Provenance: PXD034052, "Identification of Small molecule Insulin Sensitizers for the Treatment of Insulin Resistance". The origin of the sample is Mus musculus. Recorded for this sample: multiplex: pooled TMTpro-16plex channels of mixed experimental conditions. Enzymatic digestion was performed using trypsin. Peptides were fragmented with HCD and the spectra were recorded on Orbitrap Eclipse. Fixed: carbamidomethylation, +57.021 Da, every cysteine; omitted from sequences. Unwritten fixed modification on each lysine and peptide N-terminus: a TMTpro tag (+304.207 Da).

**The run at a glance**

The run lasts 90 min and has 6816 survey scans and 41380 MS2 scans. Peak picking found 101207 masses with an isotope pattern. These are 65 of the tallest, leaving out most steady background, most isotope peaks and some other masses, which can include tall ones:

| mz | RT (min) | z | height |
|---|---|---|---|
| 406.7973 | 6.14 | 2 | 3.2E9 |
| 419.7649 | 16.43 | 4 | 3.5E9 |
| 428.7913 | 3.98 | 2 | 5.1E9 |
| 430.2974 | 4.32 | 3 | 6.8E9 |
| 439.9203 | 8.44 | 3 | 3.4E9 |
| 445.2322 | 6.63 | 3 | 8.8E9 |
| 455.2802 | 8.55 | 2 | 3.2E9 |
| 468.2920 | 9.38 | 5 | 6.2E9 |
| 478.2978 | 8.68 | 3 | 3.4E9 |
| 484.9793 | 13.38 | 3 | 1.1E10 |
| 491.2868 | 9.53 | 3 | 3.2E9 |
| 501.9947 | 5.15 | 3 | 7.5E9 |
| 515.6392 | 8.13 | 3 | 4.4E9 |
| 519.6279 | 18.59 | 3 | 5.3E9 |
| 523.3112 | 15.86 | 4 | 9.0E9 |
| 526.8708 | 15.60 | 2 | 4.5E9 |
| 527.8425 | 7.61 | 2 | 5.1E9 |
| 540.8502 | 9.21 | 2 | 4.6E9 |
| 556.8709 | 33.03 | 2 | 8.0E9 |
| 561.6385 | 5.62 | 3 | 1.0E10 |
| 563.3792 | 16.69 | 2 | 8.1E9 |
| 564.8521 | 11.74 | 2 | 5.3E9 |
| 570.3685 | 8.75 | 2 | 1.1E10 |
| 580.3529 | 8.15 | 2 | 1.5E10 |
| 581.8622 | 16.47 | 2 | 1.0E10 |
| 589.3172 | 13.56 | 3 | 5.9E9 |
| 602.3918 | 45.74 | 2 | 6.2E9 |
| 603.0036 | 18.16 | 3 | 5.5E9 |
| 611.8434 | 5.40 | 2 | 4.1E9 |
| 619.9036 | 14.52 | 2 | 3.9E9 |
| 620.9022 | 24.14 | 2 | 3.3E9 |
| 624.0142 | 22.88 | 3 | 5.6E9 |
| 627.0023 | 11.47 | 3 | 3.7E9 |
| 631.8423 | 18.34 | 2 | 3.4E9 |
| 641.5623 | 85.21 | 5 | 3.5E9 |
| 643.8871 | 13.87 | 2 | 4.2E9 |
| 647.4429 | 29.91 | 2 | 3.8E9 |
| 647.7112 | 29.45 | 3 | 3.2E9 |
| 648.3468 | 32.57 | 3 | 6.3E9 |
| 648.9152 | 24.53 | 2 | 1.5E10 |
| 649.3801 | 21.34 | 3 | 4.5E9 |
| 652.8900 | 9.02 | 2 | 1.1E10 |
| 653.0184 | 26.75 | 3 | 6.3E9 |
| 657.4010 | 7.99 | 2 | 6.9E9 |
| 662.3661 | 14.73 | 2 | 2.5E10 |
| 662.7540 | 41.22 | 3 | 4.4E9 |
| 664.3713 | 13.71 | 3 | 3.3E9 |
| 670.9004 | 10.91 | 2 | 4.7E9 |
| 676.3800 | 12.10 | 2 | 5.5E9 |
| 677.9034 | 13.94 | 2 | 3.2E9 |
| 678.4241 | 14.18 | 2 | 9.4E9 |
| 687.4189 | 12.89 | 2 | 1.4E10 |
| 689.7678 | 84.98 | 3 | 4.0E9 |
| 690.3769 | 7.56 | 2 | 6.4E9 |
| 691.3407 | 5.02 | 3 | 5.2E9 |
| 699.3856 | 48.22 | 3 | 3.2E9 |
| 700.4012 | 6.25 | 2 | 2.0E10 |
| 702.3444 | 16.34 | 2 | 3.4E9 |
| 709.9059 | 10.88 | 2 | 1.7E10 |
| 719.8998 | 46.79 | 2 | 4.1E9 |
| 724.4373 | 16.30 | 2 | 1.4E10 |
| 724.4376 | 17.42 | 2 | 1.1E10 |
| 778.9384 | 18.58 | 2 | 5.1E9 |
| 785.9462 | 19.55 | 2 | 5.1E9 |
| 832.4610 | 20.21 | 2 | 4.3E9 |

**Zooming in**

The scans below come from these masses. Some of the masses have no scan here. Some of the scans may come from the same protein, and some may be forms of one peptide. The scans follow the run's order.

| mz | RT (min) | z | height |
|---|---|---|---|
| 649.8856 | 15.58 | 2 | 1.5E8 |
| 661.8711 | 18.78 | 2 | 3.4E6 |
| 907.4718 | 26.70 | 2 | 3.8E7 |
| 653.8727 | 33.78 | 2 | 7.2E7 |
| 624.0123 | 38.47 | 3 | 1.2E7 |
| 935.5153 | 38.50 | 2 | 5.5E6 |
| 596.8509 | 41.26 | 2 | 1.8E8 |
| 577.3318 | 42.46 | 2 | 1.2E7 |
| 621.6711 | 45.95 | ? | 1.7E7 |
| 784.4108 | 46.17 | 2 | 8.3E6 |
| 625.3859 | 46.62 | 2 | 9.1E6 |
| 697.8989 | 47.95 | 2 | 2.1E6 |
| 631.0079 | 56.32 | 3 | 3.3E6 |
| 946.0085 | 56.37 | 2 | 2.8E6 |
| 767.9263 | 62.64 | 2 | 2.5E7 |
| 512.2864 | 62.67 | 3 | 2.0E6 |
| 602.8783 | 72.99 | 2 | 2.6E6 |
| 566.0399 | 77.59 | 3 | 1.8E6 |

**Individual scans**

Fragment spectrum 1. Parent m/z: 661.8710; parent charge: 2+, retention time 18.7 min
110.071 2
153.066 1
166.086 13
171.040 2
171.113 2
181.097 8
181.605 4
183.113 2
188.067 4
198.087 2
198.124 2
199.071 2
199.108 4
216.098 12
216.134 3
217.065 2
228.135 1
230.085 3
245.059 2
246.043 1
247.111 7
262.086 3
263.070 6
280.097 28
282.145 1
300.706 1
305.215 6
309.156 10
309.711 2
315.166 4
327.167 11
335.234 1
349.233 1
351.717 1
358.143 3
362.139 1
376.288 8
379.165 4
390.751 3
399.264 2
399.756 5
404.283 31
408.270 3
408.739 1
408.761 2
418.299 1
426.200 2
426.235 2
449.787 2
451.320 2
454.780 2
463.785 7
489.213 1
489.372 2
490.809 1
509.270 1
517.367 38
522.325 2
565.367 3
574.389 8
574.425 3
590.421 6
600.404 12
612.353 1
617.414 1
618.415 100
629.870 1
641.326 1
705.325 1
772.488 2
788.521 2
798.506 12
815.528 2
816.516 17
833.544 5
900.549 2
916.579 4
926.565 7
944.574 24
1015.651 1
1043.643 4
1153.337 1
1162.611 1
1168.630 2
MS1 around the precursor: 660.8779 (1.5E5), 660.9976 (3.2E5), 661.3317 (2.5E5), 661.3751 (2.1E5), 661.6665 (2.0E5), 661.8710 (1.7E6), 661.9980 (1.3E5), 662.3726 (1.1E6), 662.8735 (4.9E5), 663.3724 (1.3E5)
Ranked matches: {"VLTPTQVM[Oxidation]N": "99%"}
From: Phosphatidylethanolamine-binding protein 1 (Pebp1, P70296)
Interpreted peaks: 618.415 -> b3 | 517.367 -> b2 | 404.283 -> b1 | 280.097 -> y2 | 944.574 -> b6 | 816.516 -> b5 | 600.404 -> b3-H2O | 798.506 -> b5-H2O | 216.098 -> y2-CH4SO | 327.167 -> internal PTQ | 309.156 -> internal PTQ-H2O | 376.288 -> a1 | 181.097 -> internal TP-H2O | 247.111 -> internal VM[Oxidation] | 926.565 -> b6-H2O | 263.070 -> y2-NH3 | 590.421 -> a3 | 305.215 -> whole tag | 1043.643 -> b7 | 379.165 -> y3 | 315.166 -> y3-CH4SO | 916.579 -> a6 | 199.108 -> internal TP | 262.086 -> y2-H2O | 788.521 -> a5 | 171.113 -> internal TP-CO | 426.235 -> internal PTQV | 489.372 -> a2 | 1015.651 -> a7 | 705.325 -> y6 | 629.870 -> precursor-CH4SO 2+ | 228.135 -> internal QV | 489.213 -> y4-H2O | 641.326 -> y6-CH4SO | 362.139 -> y3-NH3

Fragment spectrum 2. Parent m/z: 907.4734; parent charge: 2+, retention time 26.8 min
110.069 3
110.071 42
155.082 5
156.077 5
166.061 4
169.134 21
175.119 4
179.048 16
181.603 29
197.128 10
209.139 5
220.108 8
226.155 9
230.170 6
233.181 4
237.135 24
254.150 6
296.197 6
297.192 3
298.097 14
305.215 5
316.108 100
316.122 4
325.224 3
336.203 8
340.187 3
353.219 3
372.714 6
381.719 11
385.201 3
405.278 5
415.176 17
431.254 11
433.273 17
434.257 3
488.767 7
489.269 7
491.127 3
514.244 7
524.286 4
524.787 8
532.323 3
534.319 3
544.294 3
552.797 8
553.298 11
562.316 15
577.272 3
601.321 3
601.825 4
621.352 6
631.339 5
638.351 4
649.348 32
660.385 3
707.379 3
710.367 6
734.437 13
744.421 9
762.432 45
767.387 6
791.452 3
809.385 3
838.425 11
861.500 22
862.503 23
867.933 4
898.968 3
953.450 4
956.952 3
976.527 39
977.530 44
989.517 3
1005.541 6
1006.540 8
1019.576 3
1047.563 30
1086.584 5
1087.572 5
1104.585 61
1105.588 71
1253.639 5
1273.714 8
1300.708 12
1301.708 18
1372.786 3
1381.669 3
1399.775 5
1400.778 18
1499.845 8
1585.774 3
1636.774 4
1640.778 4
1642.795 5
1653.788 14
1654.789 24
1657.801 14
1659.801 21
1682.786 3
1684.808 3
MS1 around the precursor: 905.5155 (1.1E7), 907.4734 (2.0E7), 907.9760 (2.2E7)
Ranked matches: {"QESIVDAGPVVVHC": "99%"}
From: Tyrosine-protein phosphatase non-receptor type 11 (Ptpn11, P35235)
Interpreted peaks: 316.108 -> y2 | 1105.588 -> b8 M+1 | 1104.585 -> b8 | 762.432 -> b4 | 977.530 -> b6 M+1 | 110.071 -> imm. H | 976.527 -> b6 | 649.348 -> b3 | 1047.563 -> b7 | 237.135 -> internal VH | 862.503 -> b5 M+1 | 861.500 -> b5 | 169.134 -> internal PV-CO | 1301.708 -> b10 M+1 | 433.273 -> b1 | 415.176 -> y3 | 179.048 -> y1 | 562.316 -> b2 | 298.097 -> y2-H2O | 734.437 -> a4 | 1300.708 -> b10 | 838.425 -> y8 | 197.128 -> internal PV | 744.421 -> b4-H2O | 336.203 -> internal VVH | 514.244 -> y4 | 254.150 -> internal GPV | 621.352 -> a3 | 710.367 -> y6 | 767.387 -> y7 | 296.197 -> internal PVV | 305.215 -> whole tag | 405.278 -> a1 | 631.339 -> b3-H2O | 1399.775 -> b11 | 1086.584 -> b8-H2O | 155.082 -> internal GP | 209.139 -> internal VH-CO | 953.450 -> y9 | 1381.669 -> y13 | 532.323 -> internal PVVVH | 534.319 -> a2 | 353.219 -> internal GPVV | 898.968 -> precursor-NH3 2+

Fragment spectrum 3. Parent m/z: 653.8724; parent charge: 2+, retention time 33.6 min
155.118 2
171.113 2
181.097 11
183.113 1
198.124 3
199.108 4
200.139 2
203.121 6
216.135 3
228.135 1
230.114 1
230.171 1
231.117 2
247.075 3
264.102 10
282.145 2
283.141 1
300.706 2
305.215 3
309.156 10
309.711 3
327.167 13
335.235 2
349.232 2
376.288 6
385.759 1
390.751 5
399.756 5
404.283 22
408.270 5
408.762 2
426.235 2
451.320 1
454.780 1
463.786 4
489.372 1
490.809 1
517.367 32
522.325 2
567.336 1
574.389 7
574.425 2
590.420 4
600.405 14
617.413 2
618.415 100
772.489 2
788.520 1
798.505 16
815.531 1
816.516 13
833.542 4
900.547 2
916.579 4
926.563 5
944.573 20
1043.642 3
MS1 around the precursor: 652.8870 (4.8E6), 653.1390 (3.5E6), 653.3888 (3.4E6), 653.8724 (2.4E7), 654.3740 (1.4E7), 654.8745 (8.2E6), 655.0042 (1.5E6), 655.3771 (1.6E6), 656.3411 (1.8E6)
Against scan 1, the neutral mass is about 16.00 Da lighter. Recurring here: scan 1's b1, b2, b3, b5, b6 and b7. Shifted by that mass: that scan's y2 to 264.102.
Ranked matches: {"VLTPTQVMN": "99%"}
From: Phosphatidylethanolamine-binding protein 1 (Pebp1, P70296)
Interpreted peaks: 618.415 -> b3 | 517.367 -> b2 | 404.283 -> b1 | 944.573 -> b6 | 798.505 -> b5-H2O | 600.405 -> b3-H2O | 327.167 -> internal PTQ | 816.516 -> b5 | 181.097 -> internal TP-H2O | 309.156 -> internal PTQ-H2O | 264.102 -> y2 | 203.121 -> internal VM-CO | 376.288 -> a1 | 926.563 -> b6-H2O | 916.579 -> a6 | 590.420 -> a3 | 199.108 -> internal TP | 247.075 -> y2-NH3 | 1043.642 -> b7 | 305.215 -> whole tag | 171.113 -> internal TP-CO | 231.117 -> internal VM | 426.235 -> internal PTQV | 200.139 -> internal QV-CO | 788.520 -> a5 | 228.135 -> internal QV | 489.372 -> a2 | 230.114 -> internal TQ

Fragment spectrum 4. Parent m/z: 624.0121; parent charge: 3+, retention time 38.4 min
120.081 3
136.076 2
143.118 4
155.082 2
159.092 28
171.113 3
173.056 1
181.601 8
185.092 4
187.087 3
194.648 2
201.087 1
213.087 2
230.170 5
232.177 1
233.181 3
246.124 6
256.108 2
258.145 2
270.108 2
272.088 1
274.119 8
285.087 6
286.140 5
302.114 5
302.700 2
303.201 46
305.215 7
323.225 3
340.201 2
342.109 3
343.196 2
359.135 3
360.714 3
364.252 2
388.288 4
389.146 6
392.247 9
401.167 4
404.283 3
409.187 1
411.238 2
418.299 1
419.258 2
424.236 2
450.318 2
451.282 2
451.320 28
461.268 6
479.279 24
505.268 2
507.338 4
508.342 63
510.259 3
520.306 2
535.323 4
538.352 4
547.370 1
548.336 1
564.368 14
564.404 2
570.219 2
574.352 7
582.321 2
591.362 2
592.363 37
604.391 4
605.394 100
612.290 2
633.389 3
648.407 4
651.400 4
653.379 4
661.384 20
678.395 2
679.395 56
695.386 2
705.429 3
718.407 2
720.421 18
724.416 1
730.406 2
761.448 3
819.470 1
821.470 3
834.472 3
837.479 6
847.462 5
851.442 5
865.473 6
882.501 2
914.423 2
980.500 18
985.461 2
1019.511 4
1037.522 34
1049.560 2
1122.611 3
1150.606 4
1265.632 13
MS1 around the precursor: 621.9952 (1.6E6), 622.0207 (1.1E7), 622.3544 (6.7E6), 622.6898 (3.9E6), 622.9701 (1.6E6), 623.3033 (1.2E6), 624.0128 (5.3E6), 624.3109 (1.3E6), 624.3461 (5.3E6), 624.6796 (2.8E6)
Ranked matches: {"SSISWDGLDPGK": "99%"}
From: Phosphatidylethanolamine-binding protein 1 (Pebp1, P70296)
Interpreted peaks: 605.394 -> y3 | 508.342 -> y2 | 679.395 -> b4 | 303.201 -> y3 2+ | 592.363 -> b3 | 1037.522 -> b7 | 451.320 -> y1 | 159.092 -> imm. W | 479.279 -> b2 | 661.384 -> b4-H2O | 980.500 -> b6 | 720.421 -> y4 | 564.368 -> a3 | 1265.632 -> b9 | 392.247 -> b1 | 274.119 -> internal SW | 305.215 -> whole tag | 574.352 -> b3-H2O | 389.146 -> internal SWD | 246.124 -> internal SW-CO | 865.473 -> b5 | 837.479 -> a5 | 461.268 -> b2-H2O | 302.114 -> internal WD | 847.462 -> b5-H2O | 286.140 -> internal DGL | 401.167 -> internal DGLD | 651.400 -> a4 | 143.118 -> internal GL-CO | 185.092 -> internal DP-CO | 1019.511 -> b7-H2O | 1150.606 -> b8 | 360.714 -> y4 2+ | 171.113 -> internal GL | 359.135 -> internal WDG | 1122.611 -> a8 | 155.082 -> internal PG | 451.282 -> a2 | 256.108 -> internal SW-H2O | 213.087 -> internal DP | 270.108 -> internal DPG | 364.252 -> a1 | 173.056 -> internal DG

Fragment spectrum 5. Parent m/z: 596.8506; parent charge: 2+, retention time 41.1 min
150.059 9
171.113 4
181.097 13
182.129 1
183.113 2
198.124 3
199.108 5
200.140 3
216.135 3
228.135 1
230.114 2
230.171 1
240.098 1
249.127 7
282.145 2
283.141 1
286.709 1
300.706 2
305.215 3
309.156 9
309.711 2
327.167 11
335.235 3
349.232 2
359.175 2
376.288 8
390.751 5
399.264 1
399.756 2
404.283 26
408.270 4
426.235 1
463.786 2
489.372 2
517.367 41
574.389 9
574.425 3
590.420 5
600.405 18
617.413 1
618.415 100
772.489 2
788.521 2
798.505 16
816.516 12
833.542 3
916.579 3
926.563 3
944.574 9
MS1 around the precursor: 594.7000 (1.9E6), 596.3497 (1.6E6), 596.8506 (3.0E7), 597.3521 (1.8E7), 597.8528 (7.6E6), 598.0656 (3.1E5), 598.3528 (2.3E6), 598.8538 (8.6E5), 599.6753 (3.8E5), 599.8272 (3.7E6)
Relative to scan 3, the neutral mass is about 114.04 Da lighter. Shared peaks include that scan's b1, b2, b3, b5 and b6. Shifted by that mass: scan 3's y2 to 150.059 (y1 here).
Ranked matches: {"VLTPTQVM": "99%"}
From: Phosphatidylethanolamine-binding protein 1 (Pebp1, P70296)
Interpreted peaks: 618.415 -> b3 | 517.367 -> b2 | 404.283 -> b1 | 600.405 -> b3-H2O | 798.505 -> b5-H2O | 181.097 -> internal TP-H2O | 816.516 -> b5 | 327.167 -> internal PTQ | 944.574 -> b6 | 309.156 -> internal PTQ-H2O | 150.059 -> y1 | 376.288 -> a1 | 249.127 -> y2 | 590.420 -> a3 | 199.108 -> internal TP | 171.113 -> internal TP-CO | 305.215 -> whole tag | 916.579 -> a6 | 926.563 -> b6-H2O | 200.140 -> internal QV-CO | 359.175 -> y3-H2O | 788.521 -> a5 | 230.114 -> internal TQ | 489.372 -> a2 | 228.135 -> internal QV | 426.235 -> internal PTQV

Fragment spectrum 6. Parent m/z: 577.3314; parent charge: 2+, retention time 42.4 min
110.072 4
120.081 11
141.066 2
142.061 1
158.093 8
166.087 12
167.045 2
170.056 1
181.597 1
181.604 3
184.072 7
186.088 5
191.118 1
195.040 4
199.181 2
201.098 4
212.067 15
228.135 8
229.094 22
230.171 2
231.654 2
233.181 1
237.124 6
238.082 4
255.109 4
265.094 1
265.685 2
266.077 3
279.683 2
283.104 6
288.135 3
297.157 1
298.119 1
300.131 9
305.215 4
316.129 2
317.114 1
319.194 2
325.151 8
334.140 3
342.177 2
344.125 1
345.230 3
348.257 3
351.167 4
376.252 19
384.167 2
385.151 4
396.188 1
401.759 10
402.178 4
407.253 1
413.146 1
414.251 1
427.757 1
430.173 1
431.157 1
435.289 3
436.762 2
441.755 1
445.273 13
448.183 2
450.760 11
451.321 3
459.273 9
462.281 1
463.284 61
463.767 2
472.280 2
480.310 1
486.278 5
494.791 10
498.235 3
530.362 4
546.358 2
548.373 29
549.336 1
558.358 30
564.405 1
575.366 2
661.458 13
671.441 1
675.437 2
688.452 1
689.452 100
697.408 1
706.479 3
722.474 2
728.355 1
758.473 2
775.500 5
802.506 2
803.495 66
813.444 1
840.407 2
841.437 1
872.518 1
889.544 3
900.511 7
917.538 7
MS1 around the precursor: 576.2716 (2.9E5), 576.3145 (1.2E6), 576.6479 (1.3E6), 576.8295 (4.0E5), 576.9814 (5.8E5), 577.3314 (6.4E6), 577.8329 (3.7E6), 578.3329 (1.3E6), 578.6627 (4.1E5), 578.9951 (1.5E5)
Ranked matches: {"ASLINNAF": "99%"}
From: Endoplasmic reticulum aminopeptidase 1 (Erap1, Q9EQH2)
Interpreted peaks: 689.452 -> b4 | 803.495 -> b5 | 463.284 -> b2 | 558.358 -> b3-H2O | 548.373 -> a3 | 229.094 -> internal NN | 376.252 -> b1 | 445.273 -> b2-H2O | 661.458 -> a4 | 166.087 -> y1 | 120.081 -> imm. F | 300.131 -> internal NNA | 158.093 -> internal NA-CO | 228.135 -> internal IN | 917.538 -> b6 | 900.511 -> b6-NH3 | 237.124 -> y2 | 775.500 -> a5 | 186.088 -> internal NA | 305.215 -> whole tag | 201.098 -> internal NN-CO | 351.167 -> y3 | 435.289 -> a2 | 334.140 -> y3-NH3 | 889.544 -> a6 | 348.257 -> a1 | 342.177 -> internal INN | 448.183 -> y4-NH3 | 671.441 -> b4-H2O

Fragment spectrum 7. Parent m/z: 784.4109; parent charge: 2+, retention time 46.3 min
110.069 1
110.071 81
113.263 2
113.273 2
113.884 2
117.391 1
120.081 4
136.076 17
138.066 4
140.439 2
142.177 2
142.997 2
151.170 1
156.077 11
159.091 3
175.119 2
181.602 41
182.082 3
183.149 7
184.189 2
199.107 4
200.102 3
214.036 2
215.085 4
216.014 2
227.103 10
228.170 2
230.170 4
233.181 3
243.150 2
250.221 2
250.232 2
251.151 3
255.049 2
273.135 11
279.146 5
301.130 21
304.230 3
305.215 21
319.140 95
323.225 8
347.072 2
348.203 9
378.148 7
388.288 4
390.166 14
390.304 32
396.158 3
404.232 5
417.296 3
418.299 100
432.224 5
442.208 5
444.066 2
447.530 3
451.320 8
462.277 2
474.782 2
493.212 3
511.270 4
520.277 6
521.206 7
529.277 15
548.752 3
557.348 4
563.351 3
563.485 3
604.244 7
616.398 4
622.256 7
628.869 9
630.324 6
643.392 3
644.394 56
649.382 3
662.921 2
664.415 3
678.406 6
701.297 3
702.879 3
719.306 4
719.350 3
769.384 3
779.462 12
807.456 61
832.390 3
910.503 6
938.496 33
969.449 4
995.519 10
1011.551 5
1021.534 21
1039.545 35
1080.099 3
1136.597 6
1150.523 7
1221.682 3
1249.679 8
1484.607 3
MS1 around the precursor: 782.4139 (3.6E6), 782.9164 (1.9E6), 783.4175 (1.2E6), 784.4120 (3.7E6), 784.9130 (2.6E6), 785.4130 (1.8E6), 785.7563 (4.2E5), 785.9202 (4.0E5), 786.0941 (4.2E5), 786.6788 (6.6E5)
Ranked matches: {"LPEYMTPIHY": "99%"}
From: Endoplasmic reticulum aminopeptidase 1 (Erap1, Q9EQH2)
Interpreted peaks: 418.299 -> b1 | 319.140 -> y2 | 110.071 -> imm. H | 807.456 -> b4 | 644.394 -> b3 | 1039.545 -> b6 | 938.496 -> b5 | 390.304 -> a1 | 301.130 -> y2-H2O | 1021.534 -> b6-H2O | 305.215 -> whole tag | 136.076 -> imm. Y | 529.277 -> y4 | 390.166 -> internal PEY | 779.462 -> a4 | 227.103 -> internal PE | 348.203 -> internal PIH | 1249.679 -> b8 | 1150.523 -> y9 | 521.206 -> internal PEYM | 378.148 -> internal YMT-H2O | 622.256 -> internal PEYMT | 630.324 -> y5 | 1136.597 -> b7 | 910.503 -> a5 | 432.224 -> y3 | 1011.551 -> a6 | 719.306 -> internal PEYMTP | 199.107 -> internal TP | 616.398 -> a3 | 511.270 -> y4-H2O | 396.158 -> internal YMT | 493.212 -> internal YMTP | 182.082 -> y1 | 251.151 -> internal IH | 1221.682 -> a8

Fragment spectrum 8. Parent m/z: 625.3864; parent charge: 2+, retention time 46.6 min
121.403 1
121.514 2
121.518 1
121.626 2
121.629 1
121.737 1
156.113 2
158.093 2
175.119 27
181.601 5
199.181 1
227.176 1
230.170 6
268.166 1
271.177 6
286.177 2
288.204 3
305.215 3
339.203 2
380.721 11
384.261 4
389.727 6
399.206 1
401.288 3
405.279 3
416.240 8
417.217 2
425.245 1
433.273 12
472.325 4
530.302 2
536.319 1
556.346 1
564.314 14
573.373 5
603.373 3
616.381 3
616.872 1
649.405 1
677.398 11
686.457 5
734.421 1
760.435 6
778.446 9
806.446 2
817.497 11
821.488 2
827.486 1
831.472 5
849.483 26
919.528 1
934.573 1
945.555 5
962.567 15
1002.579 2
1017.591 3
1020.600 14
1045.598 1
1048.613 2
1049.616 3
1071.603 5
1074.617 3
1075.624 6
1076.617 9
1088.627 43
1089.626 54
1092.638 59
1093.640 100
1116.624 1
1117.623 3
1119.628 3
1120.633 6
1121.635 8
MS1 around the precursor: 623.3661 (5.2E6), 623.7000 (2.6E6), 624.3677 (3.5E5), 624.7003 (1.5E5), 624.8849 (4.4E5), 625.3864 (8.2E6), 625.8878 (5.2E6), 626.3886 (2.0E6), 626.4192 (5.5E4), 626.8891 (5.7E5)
Ranked matches: {"QMITALLR": "99%"}
From: Ankyrin repeat domain-containing protein 13C (Ankrd13c, Q3UX43)
Interpreted peaks: 175.119 -> y1 | 849.483 -> b5 | 962.567 -> b6 | 564.314 -> b2 | 433.273 -> b1 | 677.398 -> b3 | 817.497 -> y7 | 778.446 -> b4 | 271.177 -> y2-NH3 | 760.435 -> b4-H2O | 573.373 -> y5 | 686.457 -> y6 | 831.472 -> b5-H2O | 384.261 -> y3-NH3 | 472.325 -> y4 | 616.381 -> precursor-H2O 2+ | 305.215 -> whole tag | 288.204 -> y2 | 401.288 -> y3 | 405.279 -> a1 | 158.093 -> y1-NH3 | 821.488 -> a5 | 286.177 -> internal ITA | 417.217 -> internal MITA | 649.405 -> a3 | 536.319 -> a2 | 934.573 -> a6 | 616.872 -> precursor-NH3 2+ | 268.166 -> internal ITA-H2O | 556.346 -> y5-NH3

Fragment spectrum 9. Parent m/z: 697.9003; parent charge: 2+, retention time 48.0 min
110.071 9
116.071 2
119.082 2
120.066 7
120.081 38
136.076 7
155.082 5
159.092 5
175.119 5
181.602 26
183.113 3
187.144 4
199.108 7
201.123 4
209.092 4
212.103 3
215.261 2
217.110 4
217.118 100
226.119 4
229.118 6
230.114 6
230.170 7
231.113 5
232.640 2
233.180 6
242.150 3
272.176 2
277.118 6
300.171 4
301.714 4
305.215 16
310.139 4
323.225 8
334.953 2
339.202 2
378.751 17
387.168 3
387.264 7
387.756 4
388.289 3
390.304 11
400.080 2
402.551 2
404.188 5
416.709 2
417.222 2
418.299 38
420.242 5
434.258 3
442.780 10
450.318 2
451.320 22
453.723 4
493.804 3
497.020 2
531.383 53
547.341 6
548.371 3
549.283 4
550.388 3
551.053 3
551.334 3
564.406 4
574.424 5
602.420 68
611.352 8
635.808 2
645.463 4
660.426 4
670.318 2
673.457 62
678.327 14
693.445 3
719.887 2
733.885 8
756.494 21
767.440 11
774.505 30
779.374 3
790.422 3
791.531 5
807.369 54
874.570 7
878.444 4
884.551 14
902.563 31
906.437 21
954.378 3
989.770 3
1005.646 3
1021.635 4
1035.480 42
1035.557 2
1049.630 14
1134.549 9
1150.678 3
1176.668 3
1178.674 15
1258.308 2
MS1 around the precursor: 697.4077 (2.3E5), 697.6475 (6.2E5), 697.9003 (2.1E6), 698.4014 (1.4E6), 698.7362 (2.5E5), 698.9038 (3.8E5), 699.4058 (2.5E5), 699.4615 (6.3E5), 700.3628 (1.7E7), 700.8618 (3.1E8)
Ranked matches: {"ILAATQFEPT": "99%"}
From: Endoplasmic reticulum aminopeptidase 1 (Erap1, Q9EQH2)
Interpreted peaks: 217.118 -> y2 | 602.420 -> b3 | 673.457 -> b4 | 531.383 -> b2 | 120.081 -> imm. F | 418.299 -> b1 | 902.563 -> b6 | 774.505 -> b5 | 756.494 -> b5-H2O | 305.215 -> whole tag | 1178.674 -> b8 | 884.551 -> b6-H2O | 1049.630 -> b7 | 390.304 -> a1 | 120.066 -> y1 | 874.570 -> a6 | 199.108 -> y2-H2O | 277.118 -> internal FE | 230.114 -> internal TQ | 574.424 -> a3 | 645.463 -> a4 | 1021.635 -> a7 | 1150.678 -> a8 | 212.103 -> internal TQ-H2O

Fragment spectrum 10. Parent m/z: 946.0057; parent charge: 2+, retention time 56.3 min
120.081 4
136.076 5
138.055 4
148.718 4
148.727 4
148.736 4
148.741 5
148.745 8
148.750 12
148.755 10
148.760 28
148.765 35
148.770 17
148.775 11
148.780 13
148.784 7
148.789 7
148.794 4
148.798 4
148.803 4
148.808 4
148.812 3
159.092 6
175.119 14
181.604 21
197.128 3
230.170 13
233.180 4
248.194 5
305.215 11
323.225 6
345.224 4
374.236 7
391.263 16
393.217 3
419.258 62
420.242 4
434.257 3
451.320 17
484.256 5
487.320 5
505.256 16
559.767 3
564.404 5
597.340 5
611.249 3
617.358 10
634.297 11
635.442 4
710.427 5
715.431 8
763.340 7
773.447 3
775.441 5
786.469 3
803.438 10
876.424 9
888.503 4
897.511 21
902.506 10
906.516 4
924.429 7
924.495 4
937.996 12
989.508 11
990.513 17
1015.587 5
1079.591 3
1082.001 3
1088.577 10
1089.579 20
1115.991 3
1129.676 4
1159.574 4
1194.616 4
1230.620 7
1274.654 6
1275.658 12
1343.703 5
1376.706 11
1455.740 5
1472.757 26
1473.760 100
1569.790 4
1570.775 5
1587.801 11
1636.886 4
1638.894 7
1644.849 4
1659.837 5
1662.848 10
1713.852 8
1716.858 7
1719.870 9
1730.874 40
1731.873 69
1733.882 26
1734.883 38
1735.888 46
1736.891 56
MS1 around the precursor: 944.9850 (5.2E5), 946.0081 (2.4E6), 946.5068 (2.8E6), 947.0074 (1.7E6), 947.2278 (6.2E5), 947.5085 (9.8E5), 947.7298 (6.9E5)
Ranked matches: {"NPTWVLLEECGLR": "99%"}
From: Gasdermin-D (Gsdmd, Q9D8T2)
Interpreted peaks: 419.258 -> b1 | 1472.757 -> y12 | 391.263 -> a1 | 505.256 -> y4 | 175.119 -> y1 | 634.297 -> y5 | 989.508 -> y8 | 305.215 -> whole tag | 617.358 -> b3 | 902.506 -> b5 | 803.438 -> b4 | 1088.577 -> y9 | 876.424 -> y7 | 763.340 -> y6 | 1274.654 -> y10 | 159.092 -> imm. W | 1015.587 -> b6 | 775.441 -> a4 | 710.427 -> internal PTWVLL | 484.256 -> internal PTWV | 597.340 -> internal PTWVL | 1455.740 -> y12-NH3 | 345.224 -> y3

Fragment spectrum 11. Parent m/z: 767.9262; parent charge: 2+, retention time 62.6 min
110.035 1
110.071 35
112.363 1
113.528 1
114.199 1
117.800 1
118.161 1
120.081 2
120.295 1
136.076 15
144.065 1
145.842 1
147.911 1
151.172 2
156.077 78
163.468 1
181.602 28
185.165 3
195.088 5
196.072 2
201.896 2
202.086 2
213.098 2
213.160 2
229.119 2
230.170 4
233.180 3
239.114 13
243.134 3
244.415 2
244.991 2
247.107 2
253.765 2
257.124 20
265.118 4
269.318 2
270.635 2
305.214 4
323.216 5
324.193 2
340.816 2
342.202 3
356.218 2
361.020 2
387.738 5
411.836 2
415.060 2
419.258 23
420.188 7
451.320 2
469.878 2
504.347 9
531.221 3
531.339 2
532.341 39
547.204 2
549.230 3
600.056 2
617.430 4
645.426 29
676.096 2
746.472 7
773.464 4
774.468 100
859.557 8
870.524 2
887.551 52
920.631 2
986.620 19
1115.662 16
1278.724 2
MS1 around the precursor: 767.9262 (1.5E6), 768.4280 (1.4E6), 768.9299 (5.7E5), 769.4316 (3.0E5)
Ranked matches: {"NLLELVEYTH": "99%"}
From: V-type proton ATPase 116 kDa subunit a 2 (Atp6v0a2, P15920)
Interpreted peaks: 774.468 -> b4 | 156.077 -> y1 | 887.551 -> b5 | 532.341 -> b2 | 110.071 -> imm. H | 645.426 -> b3 | 419.258 -> b1 | 257.124 -> y2 | 986.620 -> b6 | 1115.662 -> b7 | 136.076 -> imm. Y | 239.114 -> y2-H2O | 504.347 -> a2 | 859.557 -> a5 | 420.188 -> y3 | 746.472 -> a4 | 617.430 -> a3 | 305.214 -> whole tag | 265.118 -> internal YT | 531.221 -> y4-H2O | 549.230 -> y4 | 342.202 -> internal ELV | 243.134 -> internal LE | 185.165 -> internal LV-CO | 1278.724 -> b8 | 229.119 -> internal VE | 870.524 -> b5-NH3 | 213.160 -> internal LV | 356.218 -> internal LLE | 247.107 -> internal YT-H2O | 324.193 -> internal ELV-H2O

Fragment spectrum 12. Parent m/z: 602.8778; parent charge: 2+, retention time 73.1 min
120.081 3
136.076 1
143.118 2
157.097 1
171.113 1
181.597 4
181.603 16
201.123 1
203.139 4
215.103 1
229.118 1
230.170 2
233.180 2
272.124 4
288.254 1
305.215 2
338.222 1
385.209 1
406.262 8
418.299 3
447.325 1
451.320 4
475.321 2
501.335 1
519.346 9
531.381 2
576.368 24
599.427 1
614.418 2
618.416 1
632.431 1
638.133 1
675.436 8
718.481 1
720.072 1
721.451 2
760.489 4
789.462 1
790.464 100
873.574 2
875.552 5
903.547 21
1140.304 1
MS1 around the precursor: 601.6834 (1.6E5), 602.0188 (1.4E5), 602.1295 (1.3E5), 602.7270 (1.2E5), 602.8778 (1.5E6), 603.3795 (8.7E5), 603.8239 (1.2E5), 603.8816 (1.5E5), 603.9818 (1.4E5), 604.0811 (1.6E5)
Ranked matches: unknown

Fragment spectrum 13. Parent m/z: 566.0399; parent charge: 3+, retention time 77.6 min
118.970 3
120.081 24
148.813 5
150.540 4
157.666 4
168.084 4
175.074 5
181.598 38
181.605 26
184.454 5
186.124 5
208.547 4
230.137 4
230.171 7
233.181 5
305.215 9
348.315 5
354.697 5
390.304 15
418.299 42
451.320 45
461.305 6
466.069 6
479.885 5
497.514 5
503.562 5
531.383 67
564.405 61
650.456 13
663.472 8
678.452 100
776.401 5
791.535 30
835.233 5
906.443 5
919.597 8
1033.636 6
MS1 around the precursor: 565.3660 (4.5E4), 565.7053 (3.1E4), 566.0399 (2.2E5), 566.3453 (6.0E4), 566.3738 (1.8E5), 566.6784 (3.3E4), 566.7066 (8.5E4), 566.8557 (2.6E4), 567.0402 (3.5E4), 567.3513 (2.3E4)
Ranked matches: {"LIFLQNVIK": "99%"}
From: Integrator complex subunit 6 (Ints6, Q6PCM2)
Interpreted peaks: 678.452 -> b3 | 531.383 -> b2 | 564.405 -> y2 | 451.320 -> y1 | 418.299 -> b1 | 791.535 -> b4 | 120.081 -> imm. F | 390.304 -> a1 | 650.456 -> a3 | 305.215 -> whole tag | 919.597 -> b5 | 663.472 -> y3 | 1033.636 -> b6

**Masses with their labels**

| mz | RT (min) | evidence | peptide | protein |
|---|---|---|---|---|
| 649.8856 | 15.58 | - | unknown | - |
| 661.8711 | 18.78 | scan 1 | VLTPTQVM[Oxidation]N | Pebp1 |
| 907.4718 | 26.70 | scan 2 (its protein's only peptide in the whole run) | QESIVDAGPVVVHC | Ptpn11 (rests on one peptide) |
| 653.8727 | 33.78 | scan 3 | VLTPTQVMN | Pebp1 |
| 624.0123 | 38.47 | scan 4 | SSISWDGLDPGK | Pebp1 |
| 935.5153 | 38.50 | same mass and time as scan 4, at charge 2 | SSISWDGLDPGK | Pebp1 |
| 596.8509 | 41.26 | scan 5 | VLTPTQVM | Pebp1 |
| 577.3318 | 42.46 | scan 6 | ASLINNAF | Erap1 |
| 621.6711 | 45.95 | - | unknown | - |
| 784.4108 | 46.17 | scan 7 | LPEYMTPIHY | Erap1 |
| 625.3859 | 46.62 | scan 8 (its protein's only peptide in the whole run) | QMITALLR | Ankrd13c (rests on one peptide) |
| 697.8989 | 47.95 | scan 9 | ILAATQFEPT | Erap1 |
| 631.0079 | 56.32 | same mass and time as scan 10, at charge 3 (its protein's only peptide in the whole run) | NPTWVLLEECGLR | Gsdmd (rests on one peptide) |
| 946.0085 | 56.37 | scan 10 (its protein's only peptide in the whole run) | NPTWVLLEECGLR | Gsdmd (rests on one peptide) |
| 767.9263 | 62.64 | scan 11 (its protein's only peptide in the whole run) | NLLELVEYTH | Atp6v0a2 (rests on one peptide) |
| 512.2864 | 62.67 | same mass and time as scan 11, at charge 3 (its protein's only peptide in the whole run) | NLLELVEYTH | Atp6v0a2 (rests on one peptide) |
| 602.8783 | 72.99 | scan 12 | unknown | - |
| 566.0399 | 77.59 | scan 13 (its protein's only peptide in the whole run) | LIFLQNVIK | Ints6 (rests on one peptide) |

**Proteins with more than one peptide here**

- Scans 1, 3, 4 and 5: 3 peptides of Phosphatidylethanolamine-binding protein 1 (Pebp1, P70296). These scans cover residues 40-48 and 51-62 of its 187 residues.
- Scans 6, 7 and 9: 3 peptides of Endoplasmic reticulum aminopeptidase 1 (Erap1, Q9EQH2). These scans cover residues 43-52, 165-174 and 626-633 of its 930 residues.